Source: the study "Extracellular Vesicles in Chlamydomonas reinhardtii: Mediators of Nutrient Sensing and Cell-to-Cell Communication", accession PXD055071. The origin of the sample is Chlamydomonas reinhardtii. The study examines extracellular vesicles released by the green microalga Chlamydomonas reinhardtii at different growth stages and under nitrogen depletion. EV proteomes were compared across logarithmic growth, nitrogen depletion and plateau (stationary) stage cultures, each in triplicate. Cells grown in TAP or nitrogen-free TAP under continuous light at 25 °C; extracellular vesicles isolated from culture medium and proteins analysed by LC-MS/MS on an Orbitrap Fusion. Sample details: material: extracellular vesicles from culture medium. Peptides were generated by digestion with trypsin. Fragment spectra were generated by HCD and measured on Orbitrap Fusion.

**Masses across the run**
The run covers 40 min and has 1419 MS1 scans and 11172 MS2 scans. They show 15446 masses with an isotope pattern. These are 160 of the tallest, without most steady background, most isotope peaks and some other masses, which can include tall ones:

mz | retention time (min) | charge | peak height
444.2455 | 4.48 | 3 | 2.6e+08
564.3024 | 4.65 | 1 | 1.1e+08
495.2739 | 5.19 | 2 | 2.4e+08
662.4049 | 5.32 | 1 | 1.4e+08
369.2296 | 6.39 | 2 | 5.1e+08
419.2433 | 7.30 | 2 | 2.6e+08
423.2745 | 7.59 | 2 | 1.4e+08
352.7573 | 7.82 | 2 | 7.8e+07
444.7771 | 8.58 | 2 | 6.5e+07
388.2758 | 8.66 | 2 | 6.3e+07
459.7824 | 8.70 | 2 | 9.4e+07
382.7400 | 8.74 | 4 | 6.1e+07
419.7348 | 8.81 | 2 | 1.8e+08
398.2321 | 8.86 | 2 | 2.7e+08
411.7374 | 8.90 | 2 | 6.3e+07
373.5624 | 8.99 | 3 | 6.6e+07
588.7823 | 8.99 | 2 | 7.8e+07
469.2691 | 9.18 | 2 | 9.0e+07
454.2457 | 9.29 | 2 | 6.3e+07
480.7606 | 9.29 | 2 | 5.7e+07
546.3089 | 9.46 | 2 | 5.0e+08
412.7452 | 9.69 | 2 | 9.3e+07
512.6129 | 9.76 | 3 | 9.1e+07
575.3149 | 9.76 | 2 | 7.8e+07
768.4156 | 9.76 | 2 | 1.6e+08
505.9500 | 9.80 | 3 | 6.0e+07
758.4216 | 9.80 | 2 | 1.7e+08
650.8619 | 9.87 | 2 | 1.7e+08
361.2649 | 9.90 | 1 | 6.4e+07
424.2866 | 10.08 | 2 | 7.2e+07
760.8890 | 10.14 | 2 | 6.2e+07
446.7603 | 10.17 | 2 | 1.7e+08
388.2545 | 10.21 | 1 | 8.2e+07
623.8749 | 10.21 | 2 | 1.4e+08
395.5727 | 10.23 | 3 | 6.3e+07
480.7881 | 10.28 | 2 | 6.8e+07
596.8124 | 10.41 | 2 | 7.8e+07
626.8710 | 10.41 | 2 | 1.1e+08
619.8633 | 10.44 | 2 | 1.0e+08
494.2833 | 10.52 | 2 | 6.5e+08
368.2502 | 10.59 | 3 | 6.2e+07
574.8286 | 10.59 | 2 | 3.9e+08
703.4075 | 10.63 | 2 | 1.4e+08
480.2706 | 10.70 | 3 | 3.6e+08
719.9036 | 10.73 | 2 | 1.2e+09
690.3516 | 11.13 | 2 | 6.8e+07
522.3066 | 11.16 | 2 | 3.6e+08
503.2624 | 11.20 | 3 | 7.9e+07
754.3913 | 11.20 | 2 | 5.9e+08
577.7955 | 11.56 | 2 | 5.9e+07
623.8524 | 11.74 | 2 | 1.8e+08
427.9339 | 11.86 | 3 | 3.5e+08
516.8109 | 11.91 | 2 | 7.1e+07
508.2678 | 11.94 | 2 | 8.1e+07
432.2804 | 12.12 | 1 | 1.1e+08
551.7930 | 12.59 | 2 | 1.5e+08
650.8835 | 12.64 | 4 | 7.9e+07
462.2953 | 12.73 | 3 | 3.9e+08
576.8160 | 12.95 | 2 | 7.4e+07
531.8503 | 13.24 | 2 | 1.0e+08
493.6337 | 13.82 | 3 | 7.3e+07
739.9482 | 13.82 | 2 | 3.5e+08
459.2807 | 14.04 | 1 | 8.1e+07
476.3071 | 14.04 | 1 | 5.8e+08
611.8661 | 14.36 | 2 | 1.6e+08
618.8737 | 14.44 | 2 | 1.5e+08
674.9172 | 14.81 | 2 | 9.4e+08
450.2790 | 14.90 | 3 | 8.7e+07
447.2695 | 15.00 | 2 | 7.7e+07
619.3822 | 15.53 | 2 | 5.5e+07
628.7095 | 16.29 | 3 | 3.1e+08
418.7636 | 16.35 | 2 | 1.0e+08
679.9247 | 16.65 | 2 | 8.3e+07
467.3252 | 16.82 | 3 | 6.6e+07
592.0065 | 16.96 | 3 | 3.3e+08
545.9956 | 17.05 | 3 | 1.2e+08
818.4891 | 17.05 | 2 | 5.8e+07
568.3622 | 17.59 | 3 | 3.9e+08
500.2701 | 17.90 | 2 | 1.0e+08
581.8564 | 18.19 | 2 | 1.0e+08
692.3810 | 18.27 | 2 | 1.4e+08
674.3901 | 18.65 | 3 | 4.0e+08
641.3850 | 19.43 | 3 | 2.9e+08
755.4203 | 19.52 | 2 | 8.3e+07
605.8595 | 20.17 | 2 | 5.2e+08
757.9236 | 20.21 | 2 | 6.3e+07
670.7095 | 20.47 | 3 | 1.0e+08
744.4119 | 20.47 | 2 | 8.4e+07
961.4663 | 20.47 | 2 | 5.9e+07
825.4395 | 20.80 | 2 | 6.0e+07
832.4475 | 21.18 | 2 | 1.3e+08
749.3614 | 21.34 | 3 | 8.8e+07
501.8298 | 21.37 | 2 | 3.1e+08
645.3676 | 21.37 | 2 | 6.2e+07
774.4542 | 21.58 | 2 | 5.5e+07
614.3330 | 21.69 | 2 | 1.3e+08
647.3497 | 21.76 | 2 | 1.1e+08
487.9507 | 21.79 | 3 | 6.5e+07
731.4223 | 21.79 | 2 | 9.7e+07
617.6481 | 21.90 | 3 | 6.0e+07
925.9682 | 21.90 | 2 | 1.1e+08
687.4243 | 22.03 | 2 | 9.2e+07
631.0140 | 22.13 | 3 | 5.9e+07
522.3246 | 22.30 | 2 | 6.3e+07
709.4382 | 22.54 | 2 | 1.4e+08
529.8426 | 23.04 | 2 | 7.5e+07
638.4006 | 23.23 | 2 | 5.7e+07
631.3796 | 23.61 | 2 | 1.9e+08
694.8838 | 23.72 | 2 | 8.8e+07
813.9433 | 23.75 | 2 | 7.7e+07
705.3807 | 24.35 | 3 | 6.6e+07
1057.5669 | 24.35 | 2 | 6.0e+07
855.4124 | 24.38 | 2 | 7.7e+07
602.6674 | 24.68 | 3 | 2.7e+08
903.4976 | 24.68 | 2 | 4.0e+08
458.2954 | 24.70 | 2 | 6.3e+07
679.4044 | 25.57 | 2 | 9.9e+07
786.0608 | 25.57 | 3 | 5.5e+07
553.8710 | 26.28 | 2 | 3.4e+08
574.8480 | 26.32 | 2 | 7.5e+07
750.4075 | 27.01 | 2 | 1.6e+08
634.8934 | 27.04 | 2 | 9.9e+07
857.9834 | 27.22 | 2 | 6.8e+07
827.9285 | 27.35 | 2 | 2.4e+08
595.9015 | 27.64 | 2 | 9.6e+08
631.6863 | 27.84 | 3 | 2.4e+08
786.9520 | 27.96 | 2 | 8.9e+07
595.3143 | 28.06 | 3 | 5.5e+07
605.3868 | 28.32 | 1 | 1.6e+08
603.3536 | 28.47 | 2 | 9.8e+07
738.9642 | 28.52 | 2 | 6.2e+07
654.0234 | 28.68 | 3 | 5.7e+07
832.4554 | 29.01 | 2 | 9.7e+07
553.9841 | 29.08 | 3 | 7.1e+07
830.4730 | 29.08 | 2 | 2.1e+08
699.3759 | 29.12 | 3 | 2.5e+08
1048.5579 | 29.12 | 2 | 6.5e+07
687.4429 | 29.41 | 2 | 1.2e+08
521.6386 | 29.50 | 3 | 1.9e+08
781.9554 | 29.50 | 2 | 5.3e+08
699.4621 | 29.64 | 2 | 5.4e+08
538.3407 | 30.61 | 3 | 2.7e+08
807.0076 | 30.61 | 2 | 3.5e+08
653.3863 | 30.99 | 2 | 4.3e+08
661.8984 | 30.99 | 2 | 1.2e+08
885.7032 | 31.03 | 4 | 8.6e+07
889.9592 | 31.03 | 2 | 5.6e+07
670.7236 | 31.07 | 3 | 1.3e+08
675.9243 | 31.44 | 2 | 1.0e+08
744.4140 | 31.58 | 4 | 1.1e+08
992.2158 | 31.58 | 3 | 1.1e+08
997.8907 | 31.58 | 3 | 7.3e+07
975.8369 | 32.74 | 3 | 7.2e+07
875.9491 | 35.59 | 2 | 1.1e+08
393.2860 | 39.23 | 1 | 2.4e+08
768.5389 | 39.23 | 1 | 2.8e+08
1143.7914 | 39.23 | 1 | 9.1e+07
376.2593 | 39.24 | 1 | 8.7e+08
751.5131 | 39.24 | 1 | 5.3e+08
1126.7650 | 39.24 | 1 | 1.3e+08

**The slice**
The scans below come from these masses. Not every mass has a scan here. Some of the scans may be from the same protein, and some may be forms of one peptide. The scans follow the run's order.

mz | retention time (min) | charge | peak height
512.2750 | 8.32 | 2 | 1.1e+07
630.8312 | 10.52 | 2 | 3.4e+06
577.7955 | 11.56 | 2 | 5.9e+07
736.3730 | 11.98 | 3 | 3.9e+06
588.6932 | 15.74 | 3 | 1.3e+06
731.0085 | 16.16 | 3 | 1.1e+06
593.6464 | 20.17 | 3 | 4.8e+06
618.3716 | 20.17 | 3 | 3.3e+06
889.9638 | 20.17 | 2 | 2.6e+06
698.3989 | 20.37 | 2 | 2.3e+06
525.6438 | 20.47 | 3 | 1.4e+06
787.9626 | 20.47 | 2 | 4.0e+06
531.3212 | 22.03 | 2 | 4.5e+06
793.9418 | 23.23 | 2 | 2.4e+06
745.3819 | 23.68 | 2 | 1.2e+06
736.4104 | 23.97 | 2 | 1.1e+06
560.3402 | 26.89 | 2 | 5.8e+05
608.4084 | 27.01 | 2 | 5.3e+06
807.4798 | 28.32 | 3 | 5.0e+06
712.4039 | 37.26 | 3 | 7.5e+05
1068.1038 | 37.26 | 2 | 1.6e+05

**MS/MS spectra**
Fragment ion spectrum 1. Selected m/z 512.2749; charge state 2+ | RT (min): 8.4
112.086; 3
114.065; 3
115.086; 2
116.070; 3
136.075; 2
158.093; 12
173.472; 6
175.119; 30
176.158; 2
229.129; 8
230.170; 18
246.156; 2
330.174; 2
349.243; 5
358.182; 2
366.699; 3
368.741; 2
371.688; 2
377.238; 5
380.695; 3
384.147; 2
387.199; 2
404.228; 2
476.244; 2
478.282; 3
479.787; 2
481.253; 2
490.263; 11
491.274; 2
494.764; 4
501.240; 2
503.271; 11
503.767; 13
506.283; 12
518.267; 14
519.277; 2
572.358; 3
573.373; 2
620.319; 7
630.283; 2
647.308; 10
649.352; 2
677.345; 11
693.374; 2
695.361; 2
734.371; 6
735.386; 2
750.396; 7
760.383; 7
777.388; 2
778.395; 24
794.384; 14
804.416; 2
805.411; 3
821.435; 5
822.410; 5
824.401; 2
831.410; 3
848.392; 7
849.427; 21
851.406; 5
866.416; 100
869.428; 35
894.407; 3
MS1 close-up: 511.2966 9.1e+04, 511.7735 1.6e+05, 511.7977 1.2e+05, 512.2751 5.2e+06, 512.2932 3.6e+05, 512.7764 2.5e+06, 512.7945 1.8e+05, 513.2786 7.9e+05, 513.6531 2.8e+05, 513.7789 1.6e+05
Marked peaks: 175.119 -> y1 | 246.156 -> y2 | 404.228 -> y4 | 518.267 -> y5 | 647.308 -> y6 | 377.238 -> b1 | 506.283 -> b2 | 620.319 -> b3 | 677.345 -> b4 | 778.395 -> b5 | 849.427 -> b6 | 158.093 -> y1-NH3 | 229.129 -> y2-NH3 | 330.174 -> y3-NH3 | 387.199 -> y4-NH3 | 501.240 -> y5-NH3 | 630.283 -> y6-NH3 | 760.383 -> b5-H2O | 831.410 -> b6-H2O | 349.243 -> a1 | 478.282 -> a2 | 649.352 -> a4 | 750.396 -> a5 | 821.435 -> a6 | 503.271 -> parent-H2O^2 | 503.767 -> parent-NH3^2 | 112.086 -> imm(R-NH3) | 230.170 -> tag ion
Possible identities:
- (tmt)-FENGTAR (99%)

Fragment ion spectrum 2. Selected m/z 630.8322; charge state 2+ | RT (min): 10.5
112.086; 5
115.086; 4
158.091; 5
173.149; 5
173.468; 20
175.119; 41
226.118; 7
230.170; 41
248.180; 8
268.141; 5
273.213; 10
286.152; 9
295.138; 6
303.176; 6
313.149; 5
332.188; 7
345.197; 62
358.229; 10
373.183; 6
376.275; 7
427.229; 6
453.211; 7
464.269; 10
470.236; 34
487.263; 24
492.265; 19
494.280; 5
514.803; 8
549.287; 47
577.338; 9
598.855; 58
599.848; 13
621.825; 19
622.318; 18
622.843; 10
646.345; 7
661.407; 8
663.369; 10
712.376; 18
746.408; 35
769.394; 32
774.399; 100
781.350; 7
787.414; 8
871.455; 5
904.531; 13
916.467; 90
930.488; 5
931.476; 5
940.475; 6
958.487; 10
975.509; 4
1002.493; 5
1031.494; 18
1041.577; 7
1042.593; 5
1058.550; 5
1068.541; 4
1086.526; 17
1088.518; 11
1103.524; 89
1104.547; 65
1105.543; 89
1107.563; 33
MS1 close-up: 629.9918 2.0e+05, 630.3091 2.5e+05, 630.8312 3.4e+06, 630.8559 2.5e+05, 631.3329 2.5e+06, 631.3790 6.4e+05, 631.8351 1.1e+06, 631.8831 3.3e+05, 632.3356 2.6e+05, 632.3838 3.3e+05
Marked peaks: 175.119 -> y1 | 303.176 -> y2 | 487.263 -> y4 | 712.376 -> y6 | 769.394 -> y7 | 916.467 -> y8 | 345.197 -> b1 | 492.265 -> b2 | 549.287 -> b3 | 646.345 -> b4 | 774.399 -> b5 | 871.455 -> b6 | 958.487 -> b7 | 1086.526 -> b8 | 158.091 -> y1-NH3 | 286.152 -> y2-NH3 | 373.183 -> y3-NH3 | 470.236 -> y4-NH3 | 940.475 -> b7-H2O | 1068.541 -> b8-H2O | 464.269 -> a2 | 746.408 -> a5 | 930.488 -> a7 | 1058.550 -> a8 | 621.825 -> parent-H2O^2 | 622.318 -> parent-NH3^2 | 226.118 -> int. PQ | 295.138 -> int. QPS-H2O | 313.149 -> int. QPS | 112.086 -> imm(R-NH3) | 230.170 -> tag ion
Possible identities:
- (tmt)-DFGPQPSQR (99%)

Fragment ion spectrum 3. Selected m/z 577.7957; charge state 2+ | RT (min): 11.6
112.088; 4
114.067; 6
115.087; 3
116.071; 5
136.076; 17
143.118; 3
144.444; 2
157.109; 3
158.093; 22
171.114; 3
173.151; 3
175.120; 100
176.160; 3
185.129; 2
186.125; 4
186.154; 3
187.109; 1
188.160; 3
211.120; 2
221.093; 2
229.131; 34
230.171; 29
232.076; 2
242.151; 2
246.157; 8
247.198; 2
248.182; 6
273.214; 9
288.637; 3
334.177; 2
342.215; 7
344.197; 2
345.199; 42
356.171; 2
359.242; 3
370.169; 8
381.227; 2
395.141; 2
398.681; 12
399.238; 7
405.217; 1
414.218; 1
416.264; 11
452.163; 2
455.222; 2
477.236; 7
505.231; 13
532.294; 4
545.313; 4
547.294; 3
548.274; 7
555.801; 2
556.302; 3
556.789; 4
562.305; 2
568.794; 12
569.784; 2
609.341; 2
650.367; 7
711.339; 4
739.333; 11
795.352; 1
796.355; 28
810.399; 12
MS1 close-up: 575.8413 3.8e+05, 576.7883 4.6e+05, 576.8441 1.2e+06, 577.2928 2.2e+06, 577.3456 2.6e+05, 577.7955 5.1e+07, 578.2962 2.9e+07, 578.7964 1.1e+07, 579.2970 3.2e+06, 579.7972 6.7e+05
Marked peaks: 175.120 -> y1 | 246.157 -> y2 | 359.242 -> y3 | 416.264 -> y4 | 650.367 -> y6 | 810.399 -> y7 | 345.199 -> b1 | 505.231 -> b2 | 739.333 -> b4 | 796.355 -> b5 | 157.109 -> y1-H2O | 158.093 -> y1-NH3 | 229.131 -> y2-NH3 | 342.215 -> y3-NH3 | 399.238 -> y4-NH3 | 562.305 -> y5-NH3 | 477.236 -> a2 | 548.274 -> a3 | 711.339 -> a4 | 568.794 -> parent-H2O^2 | 143.118 -> int. GL-CO | 171.114 -> int. GL | 185.129 -> int. LA | 221.093 -> int. YG | 232.076 -> int. C(cam)A | 242.151 -> int. GLA | 334.177 -> int. YGL | 395.141 -> int. C(cam)AY | 405.217 -> int. AYGL | 452.163 -> int. C(cam)AYG | 112.088 -> imm(R-NH3) | 136.076 -> imm(Y) | 230.171 -> tag ion
Possible identities:
- (tmt)-DC(cam)AYGLAR (99%)

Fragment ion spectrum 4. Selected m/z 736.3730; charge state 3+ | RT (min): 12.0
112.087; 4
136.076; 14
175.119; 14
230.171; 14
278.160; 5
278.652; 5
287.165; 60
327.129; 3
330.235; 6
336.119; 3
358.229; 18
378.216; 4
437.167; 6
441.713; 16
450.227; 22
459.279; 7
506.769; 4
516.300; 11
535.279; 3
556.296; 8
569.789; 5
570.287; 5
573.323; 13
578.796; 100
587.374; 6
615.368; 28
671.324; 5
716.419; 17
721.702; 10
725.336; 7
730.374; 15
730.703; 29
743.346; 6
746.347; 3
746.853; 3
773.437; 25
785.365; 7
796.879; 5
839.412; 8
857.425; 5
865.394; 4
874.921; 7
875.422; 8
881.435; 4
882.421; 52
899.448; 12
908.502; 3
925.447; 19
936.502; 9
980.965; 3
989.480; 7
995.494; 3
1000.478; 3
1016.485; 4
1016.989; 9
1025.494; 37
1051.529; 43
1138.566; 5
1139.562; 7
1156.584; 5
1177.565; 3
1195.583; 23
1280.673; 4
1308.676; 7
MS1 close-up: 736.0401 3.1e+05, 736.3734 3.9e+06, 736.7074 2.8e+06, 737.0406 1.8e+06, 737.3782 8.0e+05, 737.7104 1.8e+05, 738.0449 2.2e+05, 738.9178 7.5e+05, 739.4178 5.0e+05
Marked peaks: 175.119 -> y1 | 573.323 -> y4 | 287.165 -> y4^2 | 899.448 -> y7 | 450.227 -> y7^2 | 506.769 -> y8^2 | 535.279 -> y9^2 | 1156.584 -> y10 | 578.796 -> y10^2 | 746.347 -> y13^2 | 796.879 -> y14^2 | 874.921 -> y16^2 | 925.447 -> y17^2 | 358.229 -> b1 | 459.279 -> b2 | 516.300 -> b3 | 615.368 -> b4 | 716.419 -> b5 | 773.437 -> b6 | 936.502 -> b7 | 1051.529 -> b8 | 1138.566 -> b9 | 1195.583 -> b10 | 1308.676 -> b11 | 556.296 -> y4-NH3 | 278.652 -> y4-NH3^2 | 671.324 -> y5-NH3 | 785.365 -> y6-NH3 | 881.435 -> y7-H2O | 882.421 -> y7-NH3 | 441.713 -> y7-NH3^2 | 1139.562 -> y10-NH3 | 569.789 -> y10-H2O^2 | 570.287 -> y10-NH3^2 | 1177.565 -> b10-H2O | 330.235 -> a1 | 587.374 -> a4 | 908.502 -> a7 | 1280.673 -> a11 | 730.374 -> parent-H2O^3 | 730.703 -> parent-NH3^3 | 327.129 -> int. PND | 336.119 -> int. GYD | 437.167 -> int. TGYD | 725.336 -> int. PNDQNR | 112.087 -> imm(R-NH3) | 136.076 -> imm(Y) | 230.171 -> tag ion | 746.853 -> y13^2 iso1 | 875.422 -> y16^2 iso1
Possible identities:
- (tmt)-QTGVTGYDSGLPNDQNRR (99%)

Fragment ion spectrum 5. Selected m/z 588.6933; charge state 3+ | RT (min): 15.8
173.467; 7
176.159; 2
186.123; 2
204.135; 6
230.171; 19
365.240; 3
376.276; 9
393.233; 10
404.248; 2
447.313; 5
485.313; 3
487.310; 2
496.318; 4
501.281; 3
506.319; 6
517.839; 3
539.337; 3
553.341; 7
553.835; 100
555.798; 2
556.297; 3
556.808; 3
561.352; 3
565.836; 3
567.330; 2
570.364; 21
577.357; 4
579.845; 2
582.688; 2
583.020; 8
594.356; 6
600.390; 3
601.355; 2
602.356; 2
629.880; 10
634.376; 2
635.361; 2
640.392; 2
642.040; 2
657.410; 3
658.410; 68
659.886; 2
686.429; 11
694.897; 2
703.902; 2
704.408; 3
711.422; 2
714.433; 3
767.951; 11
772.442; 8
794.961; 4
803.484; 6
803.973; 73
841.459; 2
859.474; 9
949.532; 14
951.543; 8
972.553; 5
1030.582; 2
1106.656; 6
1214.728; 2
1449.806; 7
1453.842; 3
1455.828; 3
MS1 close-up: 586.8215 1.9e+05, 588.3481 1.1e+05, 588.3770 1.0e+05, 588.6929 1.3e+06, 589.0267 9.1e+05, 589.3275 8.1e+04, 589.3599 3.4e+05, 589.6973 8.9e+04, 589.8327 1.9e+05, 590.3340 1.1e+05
Marked peaks: 376.276 -> y1 | 447.313 -> y2 | 561.352 -> y3 | 658.410 -> y4 | 594.356 -> y7^2 | 629.880 -> y8^2 | 686.429 -> y9^2 | 393.233 -> b1 | 506.319 -> b2 | 577.357 -> b3 | 634.376 -> b4 | 496.318 -> b5^2 | 1106.656 -> b6 | 553.835 -> b6^2 | 602.356 -> b7^2 | 694.897 -> b9^2 | 487.310 -> b5-H2O^2 | 365.240 -> a1 | 582.688 -> parent-H2O^3 | 583.020 -> parent-NH3^3 | 601.355 -> int. AGK(tmt)D | 230.171 -> tag ion
Possible identities:
- (tmt)-YLAGK(tmt)DPNAK(tmt) (99%)

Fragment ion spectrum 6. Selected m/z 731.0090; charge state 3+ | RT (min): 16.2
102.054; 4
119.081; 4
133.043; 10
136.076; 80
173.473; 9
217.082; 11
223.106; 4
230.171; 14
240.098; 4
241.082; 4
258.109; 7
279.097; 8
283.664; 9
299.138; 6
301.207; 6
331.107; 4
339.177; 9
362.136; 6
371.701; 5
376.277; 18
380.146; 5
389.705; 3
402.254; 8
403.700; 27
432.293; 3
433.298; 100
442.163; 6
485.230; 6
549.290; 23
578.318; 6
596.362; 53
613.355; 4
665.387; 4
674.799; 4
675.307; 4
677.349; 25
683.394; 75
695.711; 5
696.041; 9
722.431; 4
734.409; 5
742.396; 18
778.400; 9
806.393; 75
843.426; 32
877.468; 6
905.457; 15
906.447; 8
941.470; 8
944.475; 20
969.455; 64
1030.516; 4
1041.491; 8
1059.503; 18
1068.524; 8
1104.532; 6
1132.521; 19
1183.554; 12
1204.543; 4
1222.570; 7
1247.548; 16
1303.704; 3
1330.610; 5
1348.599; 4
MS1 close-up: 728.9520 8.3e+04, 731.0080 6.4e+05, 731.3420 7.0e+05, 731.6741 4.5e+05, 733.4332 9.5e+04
Marked peaks: 376.277 -> y1 | 433.298 -> y2 | 596.362 -> y3 | 683.394 -> y4 | 843.426 -> y5 | 944.475 -> y6 | 1059.503 -> y7 | 1222.570 -> y8 | 301.207 -> b1 | 402.254 -> b2 | 549.290 -> b3 | 677.349 -> b4 | 806.393 -> b5 | 969.455 -> b6 | 1132.521 -> b7 | 1247.548 -> b8 | 1348.599 -> b9 | 665.387 -> y4-H2O | 1041.491 -> y7-H2O | 1204.543 -> y8-H2O | 613.355 -> b4-CH4SO | 742.396 -> b5-CH4SO | 905.457 -> b6-CH4SO | 1068.524 -> b7-CH4SO | 1183.554 -> b8-CH4SO | 778.400 -> a5 | 1104.532 -> a7 | 217.082 -> int. DT | 240.098 -> int. QE-H2O | 258.109 -> int. QE | 279.097 -> int. YD | 362.136 -> int. YDT-H2O | 380.146 -> int. YDT | 442.163 -> int. YYD | 102.054 -> imm(E) | 133.043 -> imm(C(cam)) | 136.076 -> imm(Y) | 230.171 -> tag ion
Possible identities:
- (tmt)-ATM(ox)QEYYDTC(cam)SYGK(tmt) (99%)

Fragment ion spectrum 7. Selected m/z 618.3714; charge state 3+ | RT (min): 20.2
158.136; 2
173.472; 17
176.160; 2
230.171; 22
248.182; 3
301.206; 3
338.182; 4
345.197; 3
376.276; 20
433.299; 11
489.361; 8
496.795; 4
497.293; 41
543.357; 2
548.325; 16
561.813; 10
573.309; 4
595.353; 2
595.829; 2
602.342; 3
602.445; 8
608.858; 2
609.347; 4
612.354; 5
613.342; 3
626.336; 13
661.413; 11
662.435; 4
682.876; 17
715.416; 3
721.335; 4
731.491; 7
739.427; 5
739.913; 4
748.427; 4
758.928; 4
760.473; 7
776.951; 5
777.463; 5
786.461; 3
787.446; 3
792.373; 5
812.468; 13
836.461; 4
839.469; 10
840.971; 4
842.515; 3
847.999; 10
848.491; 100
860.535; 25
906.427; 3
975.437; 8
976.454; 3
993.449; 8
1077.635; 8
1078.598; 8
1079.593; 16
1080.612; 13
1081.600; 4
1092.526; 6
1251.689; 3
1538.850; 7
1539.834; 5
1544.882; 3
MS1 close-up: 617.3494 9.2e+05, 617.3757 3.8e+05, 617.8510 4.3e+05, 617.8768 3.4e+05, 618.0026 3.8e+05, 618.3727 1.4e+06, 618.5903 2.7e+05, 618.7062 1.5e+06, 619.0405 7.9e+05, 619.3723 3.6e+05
Marked peaks: 376.276 -> y1 | 489.361 -> y2 | 602.445 -> y3 | 731.491 -> y4 | 860.535 -> y5 | 776.951 -> y9^2 | 301.206 -> b1 | 497.293 -> b5^2 | 561.813 -> b6^2 | 626.336 -> b7^2 | 682.876 -> b8^2 | 739.427 -> b9^2 | 842.515 -> y5-H2O | 230.171 -> tag ion
Possible identities:
- (tmt)-AGK(tmt)YDEELIK(tmt) (99%)

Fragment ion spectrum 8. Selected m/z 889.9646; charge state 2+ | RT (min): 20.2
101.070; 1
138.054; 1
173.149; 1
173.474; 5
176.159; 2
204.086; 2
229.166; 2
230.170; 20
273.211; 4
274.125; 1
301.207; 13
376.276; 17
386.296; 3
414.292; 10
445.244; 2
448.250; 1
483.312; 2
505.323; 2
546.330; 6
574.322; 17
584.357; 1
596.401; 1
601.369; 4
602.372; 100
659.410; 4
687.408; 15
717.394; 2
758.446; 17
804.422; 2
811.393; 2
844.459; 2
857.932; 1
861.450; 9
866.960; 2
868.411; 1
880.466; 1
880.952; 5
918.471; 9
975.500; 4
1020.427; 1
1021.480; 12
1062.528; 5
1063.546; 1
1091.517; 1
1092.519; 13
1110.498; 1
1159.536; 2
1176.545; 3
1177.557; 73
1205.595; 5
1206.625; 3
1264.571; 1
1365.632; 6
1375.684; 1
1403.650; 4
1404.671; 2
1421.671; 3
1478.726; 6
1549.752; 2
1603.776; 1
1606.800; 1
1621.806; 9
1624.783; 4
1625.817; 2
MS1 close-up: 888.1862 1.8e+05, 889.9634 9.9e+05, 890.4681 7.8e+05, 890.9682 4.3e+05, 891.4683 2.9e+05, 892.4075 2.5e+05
Marked peaks: 376.276 -> y1 | 505.323 -> y2 | 602.372 -> y3 | 717.394 -> y4 | 804.422 -> y5 | 861.450 -> y6 | 1021.480 -> y7 | 1092.519 -> y8 | 1205.595 -> y9 | 1365.632 -> y10 | 1478.726 -> y11 | 301.207 -> b1 | 414.292 -> b2 | 574.322 -> b3 | 687.408 -> b4 | 758.446 -> b5 | 918.471 -> b6 | 975.500 -> b7 | 1062.528 -> b8 | 1177.557 -> b9 | 1403.650 -> b11 | 584.357 -> y3-H2O | 1159.536 -> b9-H2O | 273.211 -> a1 | 386.296 -> a2 | 546.330 -> a3 | 659.410 -> a4 | 880.952 -> parent-H2O^2 | 230.170 -> tag ion
Possible identities:
- (tmt)-ALC(cam)LAC(cam)GSDPEK(tmt) (99%)

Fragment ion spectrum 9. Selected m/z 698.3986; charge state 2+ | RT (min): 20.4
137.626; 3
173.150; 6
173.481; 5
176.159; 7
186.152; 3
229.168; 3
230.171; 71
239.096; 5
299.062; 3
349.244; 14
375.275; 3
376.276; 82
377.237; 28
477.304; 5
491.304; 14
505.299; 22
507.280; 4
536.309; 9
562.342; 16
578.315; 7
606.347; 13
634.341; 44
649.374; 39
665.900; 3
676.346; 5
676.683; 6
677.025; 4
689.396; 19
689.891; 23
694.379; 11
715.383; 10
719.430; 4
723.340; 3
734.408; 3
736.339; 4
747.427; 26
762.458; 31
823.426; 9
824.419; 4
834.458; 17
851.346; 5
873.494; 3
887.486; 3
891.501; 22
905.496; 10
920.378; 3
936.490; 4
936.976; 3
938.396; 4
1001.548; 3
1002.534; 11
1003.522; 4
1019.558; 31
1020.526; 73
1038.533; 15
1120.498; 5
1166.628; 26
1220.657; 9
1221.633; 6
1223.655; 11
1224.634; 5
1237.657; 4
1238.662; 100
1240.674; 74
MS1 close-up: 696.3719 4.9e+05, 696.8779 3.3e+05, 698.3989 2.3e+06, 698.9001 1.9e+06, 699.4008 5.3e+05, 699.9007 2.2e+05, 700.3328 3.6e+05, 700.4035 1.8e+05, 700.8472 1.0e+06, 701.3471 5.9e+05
Marked peaks: 376.276 -> y1 | 491.304 -> y2 | 562.342 -> y3 | 649.374 -> y4 | 762.458 -> y5 | 891.501 -> y6 | 1019.558 -> y7 | 377.237 -> b1 | 505.299 -> b2 | 634.341 -> b3 | 747.427 -> b4 | 834.458 -> b5 | 905.496 -> b6 | 1020.526 -> b7 | 873.494 -> y6-H2O | 1001.548 -> y7-H2O | 1002.534 -> y7-NH3 | 887.486 -> b6-H2O | 349.244 -> a1 | 477.304 -> a2 | 606.347 -> a3 | 719.430 -> a4 | 689.396 -> parent-H2O^2 | 689.891 -> parent-NH3^2 | 230.171 -> tag ion
Possible identities:
- (tmt)-FQELSADK(tmt) (99%)

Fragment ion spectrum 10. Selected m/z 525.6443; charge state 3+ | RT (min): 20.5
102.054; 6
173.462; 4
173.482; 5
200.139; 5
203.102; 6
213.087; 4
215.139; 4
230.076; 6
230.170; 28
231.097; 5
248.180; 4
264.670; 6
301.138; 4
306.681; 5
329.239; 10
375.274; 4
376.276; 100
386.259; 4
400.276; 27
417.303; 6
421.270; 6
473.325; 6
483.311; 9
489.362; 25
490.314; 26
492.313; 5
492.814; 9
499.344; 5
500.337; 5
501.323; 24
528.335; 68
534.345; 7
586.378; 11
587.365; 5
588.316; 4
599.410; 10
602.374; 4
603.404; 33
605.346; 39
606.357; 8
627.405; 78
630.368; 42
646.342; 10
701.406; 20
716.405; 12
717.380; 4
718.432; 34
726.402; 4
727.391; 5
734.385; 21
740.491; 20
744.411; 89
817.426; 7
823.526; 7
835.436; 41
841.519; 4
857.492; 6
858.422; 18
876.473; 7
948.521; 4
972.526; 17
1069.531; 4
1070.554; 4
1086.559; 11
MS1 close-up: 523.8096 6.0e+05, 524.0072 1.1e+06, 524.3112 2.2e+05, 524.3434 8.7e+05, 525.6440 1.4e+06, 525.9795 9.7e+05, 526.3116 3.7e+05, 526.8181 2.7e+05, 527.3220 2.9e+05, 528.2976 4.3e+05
Marked peaks: 376.276 -> y1 | 489.362 -> y2 | 603.404 -> y3 | 718.432 -> y4 | 329.239 -> b1 | 400.276 -> b2 | 501.323 -> b3 | 630.368 -> b4 | 744.411 -> b5 | 857.492 -> b6 | 972.526 -> b7 | 1086.559 -> b8 | 586.378 -> y3-NH3 | 701.406 -> y4-NH3 | 483.311 -> b3-H2O | 726.402 -> b5-H2O | 727.391 -> b5-NH3 | 1069.531 -> b8-NH3 | 473.325 -> a3 | 602.374 -> a4 | 203.102 -> int. TE-CO | 213.087 -> int. TE-H2O | 230.076 -> int. DN | 231.097 -> int. TE | 102.054 -> imm(E) | 230.170 -> tag ion
Possible identities:
- (tmt)-VATENLDNIK(tmt) (99%)

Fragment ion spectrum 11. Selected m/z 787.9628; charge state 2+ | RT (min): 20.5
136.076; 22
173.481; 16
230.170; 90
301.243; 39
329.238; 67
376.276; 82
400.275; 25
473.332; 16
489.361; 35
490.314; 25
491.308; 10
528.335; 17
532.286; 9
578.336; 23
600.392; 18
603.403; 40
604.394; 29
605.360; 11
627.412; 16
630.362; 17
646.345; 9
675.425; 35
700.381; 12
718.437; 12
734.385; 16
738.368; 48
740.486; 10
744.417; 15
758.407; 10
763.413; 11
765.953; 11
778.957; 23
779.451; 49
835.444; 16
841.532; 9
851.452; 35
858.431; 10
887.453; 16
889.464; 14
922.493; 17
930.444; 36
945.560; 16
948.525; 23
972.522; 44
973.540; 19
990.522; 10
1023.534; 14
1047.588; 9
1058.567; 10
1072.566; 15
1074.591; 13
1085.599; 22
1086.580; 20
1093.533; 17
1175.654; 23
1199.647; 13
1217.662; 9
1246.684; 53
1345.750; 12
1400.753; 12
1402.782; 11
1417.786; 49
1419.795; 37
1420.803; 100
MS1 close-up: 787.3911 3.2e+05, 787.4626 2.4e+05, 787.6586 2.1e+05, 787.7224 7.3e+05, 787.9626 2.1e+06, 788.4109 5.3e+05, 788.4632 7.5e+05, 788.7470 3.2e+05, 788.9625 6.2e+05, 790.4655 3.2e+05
The same neutral mass as scan 10, in a different charge state and at about the same time. The peaks in common include that scan's b4, b5, b7, b8, y1, y2, y3 and y4.
Marked peaks: 376.276 -> y1 | 489.361 -> y2 | 603.403 -> y3 | 718.437 -> y4 | 945.560 -> y6 | 1074.591 -> y7 | 1175.654 -> y8 | 1246.684 -> y9 | 329.238 -> b1 | 400.275 -> b2 | 630.362 -> b4 | 744.417 -> b5 | 972.522 -> b7 | 1086.580 -> b8 | 1199.647 -> b9 | 301.243 -> a1 | 473.332 -> a3 | 1058.567 -> a8 | 778.957 -> parent-H2O^2 | 779.451 -> parent-NH3^2 | 230.170 -> tag ion
Possible identities:
- (tmt)-VATENLDNIK(tmt) (99%)

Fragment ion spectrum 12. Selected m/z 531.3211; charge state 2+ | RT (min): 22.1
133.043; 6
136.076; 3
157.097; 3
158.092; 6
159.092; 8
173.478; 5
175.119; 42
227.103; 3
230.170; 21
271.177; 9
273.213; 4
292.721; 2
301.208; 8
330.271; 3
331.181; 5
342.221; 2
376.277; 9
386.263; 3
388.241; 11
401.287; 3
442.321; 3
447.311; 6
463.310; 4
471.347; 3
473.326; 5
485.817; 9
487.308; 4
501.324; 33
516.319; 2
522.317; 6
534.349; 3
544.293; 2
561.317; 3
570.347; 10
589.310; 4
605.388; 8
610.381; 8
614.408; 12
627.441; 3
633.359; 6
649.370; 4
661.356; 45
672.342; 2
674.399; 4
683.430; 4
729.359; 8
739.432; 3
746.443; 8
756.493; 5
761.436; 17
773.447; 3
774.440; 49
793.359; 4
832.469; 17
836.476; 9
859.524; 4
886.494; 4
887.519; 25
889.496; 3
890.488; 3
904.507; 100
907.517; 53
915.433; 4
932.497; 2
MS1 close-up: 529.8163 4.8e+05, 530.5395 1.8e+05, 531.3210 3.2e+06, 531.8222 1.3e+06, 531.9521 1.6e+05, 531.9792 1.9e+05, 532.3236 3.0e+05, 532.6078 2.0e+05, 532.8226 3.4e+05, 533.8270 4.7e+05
Marked peaks: 175.119 -> y1 | 401.287 -> y3 | 561.317 -> y4 | 674.399 -> y5 | 761.436 -> y6 | 301.208 -> b1 | 388.241 -> b2 | 501.324 -> b3 | 661.356 -> b4 | 774.440 -> b5 | 887.519 -> b6 | 158.092 -> y1-NH3 | 271.177 -> y2-NH3 | 544.293 -> y4-NH3 | 273.213 -> a1 | 473.326 -> a3 | 633.359 -> a4 | 746.443 -> a5 | 859.524 -> a6 | 522.317 -> parent-H2O^2 | 133.043 -> imm(C(cam)) | 230.170 -> tag ion
Possible identities:
- (tmt)-ASLC(cam)LLR (99%)

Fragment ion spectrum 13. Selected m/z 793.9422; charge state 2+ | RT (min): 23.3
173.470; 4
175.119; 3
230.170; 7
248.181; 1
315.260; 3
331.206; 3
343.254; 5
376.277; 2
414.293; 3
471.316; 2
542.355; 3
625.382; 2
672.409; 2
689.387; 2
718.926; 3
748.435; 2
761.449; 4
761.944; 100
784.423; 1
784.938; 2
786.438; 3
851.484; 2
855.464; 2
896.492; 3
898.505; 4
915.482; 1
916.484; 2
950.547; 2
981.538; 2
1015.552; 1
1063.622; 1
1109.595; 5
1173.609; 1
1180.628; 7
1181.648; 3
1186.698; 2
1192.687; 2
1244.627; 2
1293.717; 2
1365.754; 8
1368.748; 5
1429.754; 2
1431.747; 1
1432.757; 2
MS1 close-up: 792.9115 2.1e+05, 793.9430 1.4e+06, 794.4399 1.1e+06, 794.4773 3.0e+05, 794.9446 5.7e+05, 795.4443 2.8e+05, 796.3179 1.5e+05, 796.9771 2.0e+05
Marked peaks: 175.119 -> y1 | 331.206 -> y3 | 672.409 -> y6 | 898.505 -> y8 | 1173.609 -> y11 | 1244.627 -> y12 | 343.254 -> b1 | 414.293 -> b2 | 471.316 -> b3 | 542.355 -> b4 | 689.387 -> b5 | 786.438 -> b6 | 915.482 -> b7 | 784.423 -> y7-NH3 | 981.538 -> y9-CH4SO | 1109.595 -> y11-CH4SO | 1180.628 -> y12-CH4SO | 851.484 -> b7-CH4SO | 950.547 -> b8-CH4SO | 1192.687 -> b10-CH4SO | 315.260 -> a1 | 761.944 -> parent-CH4SO^2 | 784.938 -> parent-H2O^2 | 230.170 -> tag ion
Possible identities:
- (tmt)-LAGAM(ox)PEVLEGVR (99%)

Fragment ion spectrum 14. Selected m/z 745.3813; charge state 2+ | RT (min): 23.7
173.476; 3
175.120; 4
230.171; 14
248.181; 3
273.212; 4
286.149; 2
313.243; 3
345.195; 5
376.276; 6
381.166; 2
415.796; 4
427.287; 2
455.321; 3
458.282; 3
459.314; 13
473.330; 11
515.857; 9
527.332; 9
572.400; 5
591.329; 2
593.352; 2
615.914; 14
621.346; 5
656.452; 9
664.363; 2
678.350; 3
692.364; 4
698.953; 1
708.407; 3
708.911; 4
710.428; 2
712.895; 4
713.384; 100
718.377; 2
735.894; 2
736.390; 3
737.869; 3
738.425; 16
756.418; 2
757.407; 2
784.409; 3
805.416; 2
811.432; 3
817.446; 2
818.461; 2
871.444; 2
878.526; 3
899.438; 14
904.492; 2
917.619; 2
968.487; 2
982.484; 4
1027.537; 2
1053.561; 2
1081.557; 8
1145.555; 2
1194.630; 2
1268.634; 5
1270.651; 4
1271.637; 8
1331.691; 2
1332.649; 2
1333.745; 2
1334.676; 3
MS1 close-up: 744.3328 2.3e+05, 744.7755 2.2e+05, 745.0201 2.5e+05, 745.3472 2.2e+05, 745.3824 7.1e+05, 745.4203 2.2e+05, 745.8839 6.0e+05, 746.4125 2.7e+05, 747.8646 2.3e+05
Marked peaks: 175.120 -> y1 | 591.329 -> y5 | 345.195 -> b1 | 458.282 -> b2 | 621.346 -> b3 | 784.409 -> b4 | 899.438 -> b5 | 527.332 -> y5-CH4SO | 968.487 -> y8-CH4SO | 1194.630 -> b8-CH4SO | 593.352 -> a3 | 756.418 -> a4 | 871.444 -> a5 | 713.384 -> parent-CH4SO^2 | 230.171 -> tag ion
Possible identities:
- (tmt)-DLYYDM(ox)VLGR (90%)

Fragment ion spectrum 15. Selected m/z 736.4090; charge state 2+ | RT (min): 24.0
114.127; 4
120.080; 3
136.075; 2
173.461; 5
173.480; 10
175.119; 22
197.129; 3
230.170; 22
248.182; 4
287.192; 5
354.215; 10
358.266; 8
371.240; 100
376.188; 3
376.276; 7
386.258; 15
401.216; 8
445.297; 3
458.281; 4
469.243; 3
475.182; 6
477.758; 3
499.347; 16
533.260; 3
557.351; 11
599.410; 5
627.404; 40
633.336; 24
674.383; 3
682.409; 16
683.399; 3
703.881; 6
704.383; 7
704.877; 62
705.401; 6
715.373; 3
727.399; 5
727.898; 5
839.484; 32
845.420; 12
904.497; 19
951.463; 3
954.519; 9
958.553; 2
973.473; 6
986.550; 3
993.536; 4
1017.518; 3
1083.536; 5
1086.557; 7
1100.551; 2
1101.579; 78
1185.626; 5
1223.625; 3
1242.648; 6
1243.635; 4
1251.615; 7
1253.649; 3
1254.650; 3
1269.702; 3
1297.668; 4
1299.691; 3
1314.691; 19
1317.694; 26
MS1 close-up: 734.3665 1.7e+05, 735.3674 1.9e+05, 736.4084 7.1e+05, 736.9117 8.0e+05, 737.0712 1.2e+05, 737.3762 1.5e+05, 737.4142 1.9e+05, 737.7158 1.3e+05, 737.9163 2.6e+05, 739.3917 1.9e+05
Marked peaks: 175.119 -> y1 | 371.240 -> y3 | 633.336 -> y5 | 845.420 -> y7 | 973.473 -> y8 | 1086.557 -> y9 | 1185.626 -> y10 | 287.192 -> b1 | 386.258 -> b2 | 499.347 -> b3 | 627.404 -> b4 | 839.484 -> b6 | 986.550 -> b7 | 1101.579 -> b8 | 354.215 -> y3-NH3 | 469.243 -> y4-NH3 | 358.266 -> a2 | 599.410 -> a4 | 958.553 -> a7 | 727.399 -> parent-H2O^2 | 727.898 -> parent-NH3^2 | 197.129 -> int. PV | 475.182 -> int. PDFD | 120.080 -> imm(F) | 230.170 -> tag ion
Possible identities:
- (tmt)-GVIQPDFDPVR (99%)

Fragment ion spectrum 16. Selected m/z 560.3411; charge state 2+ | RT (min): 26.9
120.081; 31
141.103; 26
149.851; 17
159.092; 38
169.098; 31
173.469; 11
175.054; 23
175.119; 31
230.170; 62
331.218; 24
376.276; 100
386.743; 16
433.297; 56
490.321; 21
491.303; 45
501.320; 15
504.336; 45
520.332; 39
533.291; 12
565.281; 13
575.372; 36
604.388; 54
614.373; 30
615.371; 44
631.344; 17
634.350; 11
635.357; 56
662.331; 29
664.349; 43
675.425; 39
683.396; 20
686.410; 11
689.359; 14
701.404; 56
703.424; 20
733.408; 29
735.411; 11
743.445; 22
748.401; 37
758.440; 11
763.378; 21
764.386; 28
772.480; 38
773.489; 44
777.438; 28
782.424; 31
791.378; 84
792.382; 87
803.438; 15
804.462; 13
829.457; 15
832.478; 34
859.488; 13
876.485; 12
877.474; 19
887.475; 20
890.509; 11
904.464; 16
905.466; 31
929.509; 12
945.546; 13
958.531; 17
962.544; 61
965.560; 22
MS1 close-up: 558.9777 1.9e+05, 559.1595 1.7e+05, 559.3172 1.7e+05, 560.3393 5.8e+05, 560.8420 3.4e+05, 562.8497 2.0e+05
Marked peaks: nothing assigned
Possible identities: no reliable match

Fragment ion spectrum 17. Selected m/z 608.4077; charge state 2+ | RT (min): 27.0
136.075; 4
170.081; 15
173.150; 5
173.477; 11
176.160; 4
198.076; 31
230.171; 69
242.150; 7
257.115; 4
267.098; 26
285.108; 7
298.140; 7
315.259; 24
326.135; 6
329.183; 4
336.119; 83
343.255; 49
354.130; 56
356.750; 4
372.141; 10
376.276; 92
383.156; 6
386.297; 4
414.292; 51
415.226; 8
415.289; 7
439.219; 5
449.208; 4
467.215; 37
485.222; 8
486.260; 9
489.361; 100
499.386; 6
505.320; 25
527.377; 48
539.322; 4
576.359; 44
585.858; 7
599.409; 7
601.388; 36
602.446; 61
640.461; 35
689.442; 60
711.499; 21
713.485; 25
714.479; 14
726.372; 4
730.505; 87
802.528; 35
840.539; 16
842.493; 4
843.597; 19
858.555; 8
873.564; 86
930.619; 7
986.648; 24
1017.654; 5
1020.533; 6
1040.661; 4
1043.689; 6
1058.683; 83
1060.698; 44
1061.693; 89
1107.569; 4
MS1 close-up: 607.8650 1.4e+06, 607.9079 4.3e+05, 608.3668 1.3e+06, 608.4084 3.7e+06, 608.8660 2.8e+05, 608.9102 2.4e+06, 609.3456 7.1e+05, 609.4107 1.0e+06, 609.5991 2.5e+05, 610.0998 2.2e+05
Marked peaks: 376.276 -> y1 | 505.320 -> y2 | 576.359 -> y3 | 689.442 -> y4 | 802.528 -> y5 | 873.564 -> y6 | 343.255 -> b1 | 414.292 -> b2 | 527.377 -> b3 | 640.461 -> b4 | 711.499 -> b5 | 840.539 -> b6 | 315.259 -> a1 | 386.297 -> a2 | 499.386 -> a3 | 599.409 -> parent-H2O^2 | 230.171 -> tag ion
Possible identities:
- (tmt)-IAILAEK(tmt) (90%)
- (tmt)-LALLAEK(tmt) (5%)

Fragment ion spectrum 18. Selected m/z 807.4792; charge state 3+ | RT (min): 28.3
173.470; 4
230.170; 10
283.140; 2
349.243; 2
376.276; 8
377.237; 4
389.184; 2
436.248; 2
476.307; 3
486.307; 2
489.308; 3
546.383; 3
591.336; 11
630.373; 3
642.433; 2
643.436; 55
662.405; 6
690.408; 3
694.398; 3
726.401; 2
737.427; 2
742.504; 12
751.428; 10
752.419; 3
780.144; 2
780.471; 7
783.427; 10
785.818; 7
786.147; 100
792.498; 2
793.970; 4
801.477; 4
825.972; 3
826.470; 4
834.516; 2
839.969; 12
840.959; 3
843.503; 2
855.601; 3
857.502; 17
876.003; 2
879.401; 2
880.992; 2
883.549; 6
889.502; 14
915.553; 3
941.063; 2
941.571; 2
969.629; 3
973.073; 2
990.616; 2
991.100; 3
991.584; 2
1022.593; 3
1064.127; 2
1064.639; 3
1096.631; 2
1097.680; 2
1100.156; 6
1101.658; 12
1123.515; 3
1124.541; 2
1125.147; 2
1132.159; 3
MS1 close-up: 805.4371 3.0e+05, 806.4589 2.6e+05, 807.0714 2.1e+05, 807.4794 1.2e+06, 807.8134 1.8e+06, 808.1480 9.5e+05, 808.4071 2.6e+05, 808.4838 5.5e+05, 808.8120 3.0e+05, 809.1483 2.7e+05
Marked peaks: 376.276 -> y1 | 546.383 -> y3 | 643.436 -> y4 | 742.504 -> y5 | 969.629 -> y7 | 1097.680 -> y8 | 792.498 -> y10^2 | 915.553 -> y12^2 | 973.073 -> y13^2 | 1022.593 -> y14^2 | 377.237 -> b1 | 476.307 -> b2 | 591.336 -> b3 | 690.408 -> b4 | 726.401 -> b8^2 | 783.427 -> b9^2 | 839.969 -> b10^2 | 889.502 -> b11^2 | 857.502 -> y11-NH3^2 | 883.549 -> y12-CH4SO^2 | 941.063 -> y13-CH4SO^2 | 880.992 -> b11-NH3^2 | 349.243 -> a1 | 662.405 -> a4 | 786.147 -> parent-CH4SO^3 | 801.477 -> parent-H2O^3 | 230.170 -> tag ion | 941.571 -> y13-CH4SO^2 iso1
Possible identities:
- (tmt)-FVDVM(ox)K(tmt)EQNIVPGIK(tmt) (99%)

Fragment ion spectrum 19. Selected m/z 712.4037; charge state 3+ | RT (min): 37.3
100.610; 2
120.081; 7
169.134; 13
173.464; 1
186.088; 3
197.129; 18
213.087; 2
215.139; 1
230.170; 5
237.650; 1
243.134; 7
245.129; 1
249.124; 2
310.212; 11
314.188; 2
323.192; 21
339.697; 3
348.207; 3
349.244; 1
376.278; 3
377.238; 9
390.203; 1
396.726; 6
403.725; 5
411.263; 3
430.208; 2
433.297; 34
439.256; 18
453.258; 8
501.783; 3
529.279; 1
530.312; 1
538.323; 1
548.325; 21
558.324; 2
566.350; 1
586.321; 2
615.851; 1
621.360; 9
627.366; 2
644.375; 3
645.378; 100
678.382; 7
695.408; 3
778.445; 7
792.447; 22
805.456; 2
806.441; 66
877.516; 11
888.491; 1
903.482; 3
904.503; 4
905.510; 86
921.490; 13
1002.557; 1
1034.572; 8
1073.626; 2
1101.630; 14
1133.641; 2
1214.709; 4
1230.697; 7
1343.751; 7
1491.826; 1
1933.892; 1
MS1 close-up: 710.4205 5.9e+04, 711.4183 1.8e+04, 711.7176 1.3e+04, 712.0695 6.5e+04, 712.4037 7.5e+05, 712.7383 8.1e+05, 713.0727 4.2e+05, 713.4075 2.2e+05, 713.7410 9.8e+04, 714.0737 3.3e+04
Marked peaks: 376.278 -> y1 | 433.297 -> y2 | 548.325 -> y3 | 645.378 -> y4 | 323.192 -> y4^2 | 792.447 -> y5 | 396.726 -> y5^2 | 921.490 -> y6 | 1034.572 -> y7 | 1133.641 -> y8 | 1230.697 -> y9 | 615.851 -> y9^2 | 377.238 -> b1 | 621.360 -> b3 | 678.382 -> b4 | 806.441 -> b5 | 905.510 -> b6 | 1002.557 -> b7 | 1101.630 -> b8 | 1214.709 -> b9 | 1343.751 -> b10 | 530.312 -> y3-H2O | 627.366 -> y4-H2O | 314.188 -> y4-H2O^2 | 903.482 -> y6-H2O | 558.324 -> y8-H2O^2 | 888.491 -> b6-NH3 | 349.244 -> a1 | 778.445 -> a5 | 877.516 -> a6 | 169.134 -> int. VP-CO | 186.088 -> int. GQ | 197.129 -> int. VP | 213.087 -> int. PD | 215.139 -> int. LE-CO | 243.134 -> int. LE | 245.129 -> int. PF | 310.212 -> int. PVL | 390.203 -> int. LEF | 430.208 -> int. PFGQ | 439.256 -> int. PVLE | 529.279 -> int. PFGQV | 586.321 -> int. PVLEF | 120.081 -> imm(F) | 230.170 -> tag ion
Possible identities:
- (tmt)-FPFGQVPVLEFPDGK(tmt) (99%)

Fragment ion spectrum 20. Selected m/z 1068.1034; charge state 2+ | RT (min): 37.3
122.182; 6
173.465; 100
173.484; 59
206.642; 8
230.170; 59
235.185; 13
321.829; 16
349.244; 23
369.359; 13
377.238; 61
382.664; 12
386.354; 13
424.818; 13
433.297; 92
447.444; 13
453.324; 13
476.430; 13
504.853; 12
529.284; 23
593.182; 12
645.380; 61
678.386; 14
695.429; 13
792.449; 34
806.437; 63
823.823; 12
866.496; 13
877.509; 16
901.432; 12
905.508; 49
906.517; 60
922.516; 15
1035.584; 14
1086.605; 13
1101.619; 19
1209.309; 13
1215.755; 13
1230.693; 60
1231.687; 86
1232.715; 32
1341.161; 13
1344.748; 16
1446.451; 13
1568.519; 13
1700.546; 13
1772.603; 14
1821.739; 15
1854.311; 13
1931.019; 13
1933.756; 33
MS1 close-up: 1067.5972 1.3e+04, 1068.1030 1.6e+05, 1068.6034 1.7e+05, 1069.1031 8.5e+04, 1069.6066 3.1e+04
The same neutral mass as scan 19, in a different charge state and at about the same time. The peaks in common include scan 19's b4, b5, b6, b8, y2, y4, y5 and y9.
Marked peaks: 433.297 -> y2 | 645.380 -> y4 | 792.449 -> y5 | 1230.693 -> y9 | 377.238 -> b1 | 678.386 -> b4 | 806.437 -> b5 | 905.508 -> b6 | 1101.619 -> b8 | 349.244 -> a1 | 877.509 -> a6 | 230.170 -> tag ion | 1231.687 -> y9 iso1
Possible identities:
- (tmt)-FPFGQVPVLEFPDGK(tmt) (99%)

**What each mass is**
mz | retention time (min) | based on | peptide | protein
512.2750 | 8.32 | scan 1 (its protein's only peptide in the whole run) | (tmt)-FENGTAR | Uncharacterized protein (A8HSH7) (rests on one peptide)
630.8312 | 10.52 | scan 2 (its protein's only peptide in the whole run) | (tmt)-DFGPQPSQR | Fe2OG dioxygenase domain-containing protein (A0A2K3D9F8) (rests on one peptide)
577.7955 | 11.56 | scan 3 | (tmt)-DC(cam)AYGLAR | ALDCHL
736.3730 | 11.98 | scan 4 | (tmt)-QTGVTGYDSGLPNDQNRR | Peptidase M11 gametolysin domain-containing protein (A0A2K3DP11)
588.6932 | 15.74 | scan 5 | (tmt)-YLAGK(tmt)DPNAK(tmt) | Clathrin adaptor alpha/beta/gamma-adaptin appendage Ig-like subdomain domain-containing protein (A0A2K3D282)
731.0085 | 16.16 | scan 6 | (tmt)-ATM(ox)QEYYDTC(cam)SYGK(tmt) | Peptidase M11 gametolysin domain-containing protein (A0A2K3DP11)
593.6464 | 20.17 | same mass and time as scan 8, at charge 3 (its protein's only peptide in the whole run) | (tmt)-ALC(cam)LAC(cam)GSDPEK(tmt) | Uncharacterized protein (A8JDE3) (rests on one peptide)
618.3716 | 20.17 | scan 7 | (tmt)-AGK(tmt)YDEELIK(tmt) | ALDCHL
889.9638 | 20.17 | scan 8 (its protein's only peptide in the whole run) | (tmt)-ALC(cam)LAC(cam)GSDPEK(tmt) | Uncharacterized protein (A8JDE3) (rests on one peptide)
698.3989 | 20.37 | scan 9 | (tmt)-FQELSADK(tmt) | T-complex protein 1 subunit epsilon (A8J7J2)
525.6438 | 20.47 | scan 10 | (tmt)-VATENLDNIK(tmt) | T-complex protein 1 subunit epsilon (A8J7J2)
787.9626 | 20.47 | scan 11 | (tmt)-VATENLDNIK(tmt) | T-complex protein 1 subunit epsilon (A8J7J2)
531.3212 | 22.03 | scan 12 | (tmt)-ASLC(cam)LLR | Clathrin adaptor alpha/beta/gamma-adaptin appendage Ig-like subdomain domain-containing protein (A0A2K3D282)
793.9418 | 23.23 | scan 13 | (tmt)-LAGAM(ox)PEVLEGVR | Clathrin adaptor alpha/beta/gamma-adaptin appendage Ig-like subdomain domain-containing protein (A0A2K3D282)
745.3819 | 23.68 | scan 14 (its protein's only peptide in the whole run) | (tmt)-DLYYDM(ox)VLGR | Pyruvate dehydrogenase E1 component subunit alpha (A0A2K3E272) (rests on one peptide)
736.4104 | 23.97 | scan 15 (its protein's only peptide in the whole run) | (tmt)-GVIQPDFDPVR | indole-3-glycerol-phosphate synthase (A0A2K3D197) (rests on one peptide)
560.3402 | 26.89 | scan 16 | unlabelled | -
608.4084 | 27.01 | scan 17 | (tmt)-IAILAEK(tmt) | Clathrin adaptor alpha/beta/gamma-adaptin appendage Ig-like subdomain domain-containing protein (A0A2K3D282)
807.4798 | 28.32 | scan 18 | (tmt)-FVDVM(ox)K(tmt)EQNIVPGIK(tmt) | ALDCHL
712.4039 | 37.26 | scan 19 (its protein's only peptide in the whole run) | (tmt)-FPFGQVPVLEFPDGK(tmt) | Uncharacterized protein (A8JBE2) (rests on one peptide)
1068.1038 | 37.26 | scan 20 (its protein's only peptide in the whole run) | (tmt)-FPFGQVPVLEFPDGK(tmt) | Uncharacterized protein (A8JBE2) (rests on one peptide)

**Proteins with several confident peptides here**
- Scans 3, 7 and 18: 3 peptides of Fructose-bisphosphate aldolase 1, chloroplastic (ALDCHL, Q42690). These scans cover residues 27-36, 111-125 and 182-189 of its 377 residues.
- Scans 4 and 6: 2 peptides of Peptidase M11 gametolysin domain-containing protein (CHLRE_06g278152v5, A0A2K3DP11). These scans cover residues 323-336 and 576-593 of its 1036 residues.
- Scans 5, 12, 13 and 17: 4 peptides of Clathrin adaptor alpha/beta/gamma-adaptin appendage Ig-like subdomain domain-containing protein (CHLRE_12g488850v5, A0A2K3D282). These scans cover residues 165-171, 355-364, 374-386 and 446-452 of its 1162 residues.
- Scans 9, 10 and 11: 2 peptides of T-complex protein 1 subunit epsilon (CHLRE_03g156750v5, A8J7J2). These scans cover residues 139-148 and 341-348 of its 536 residues.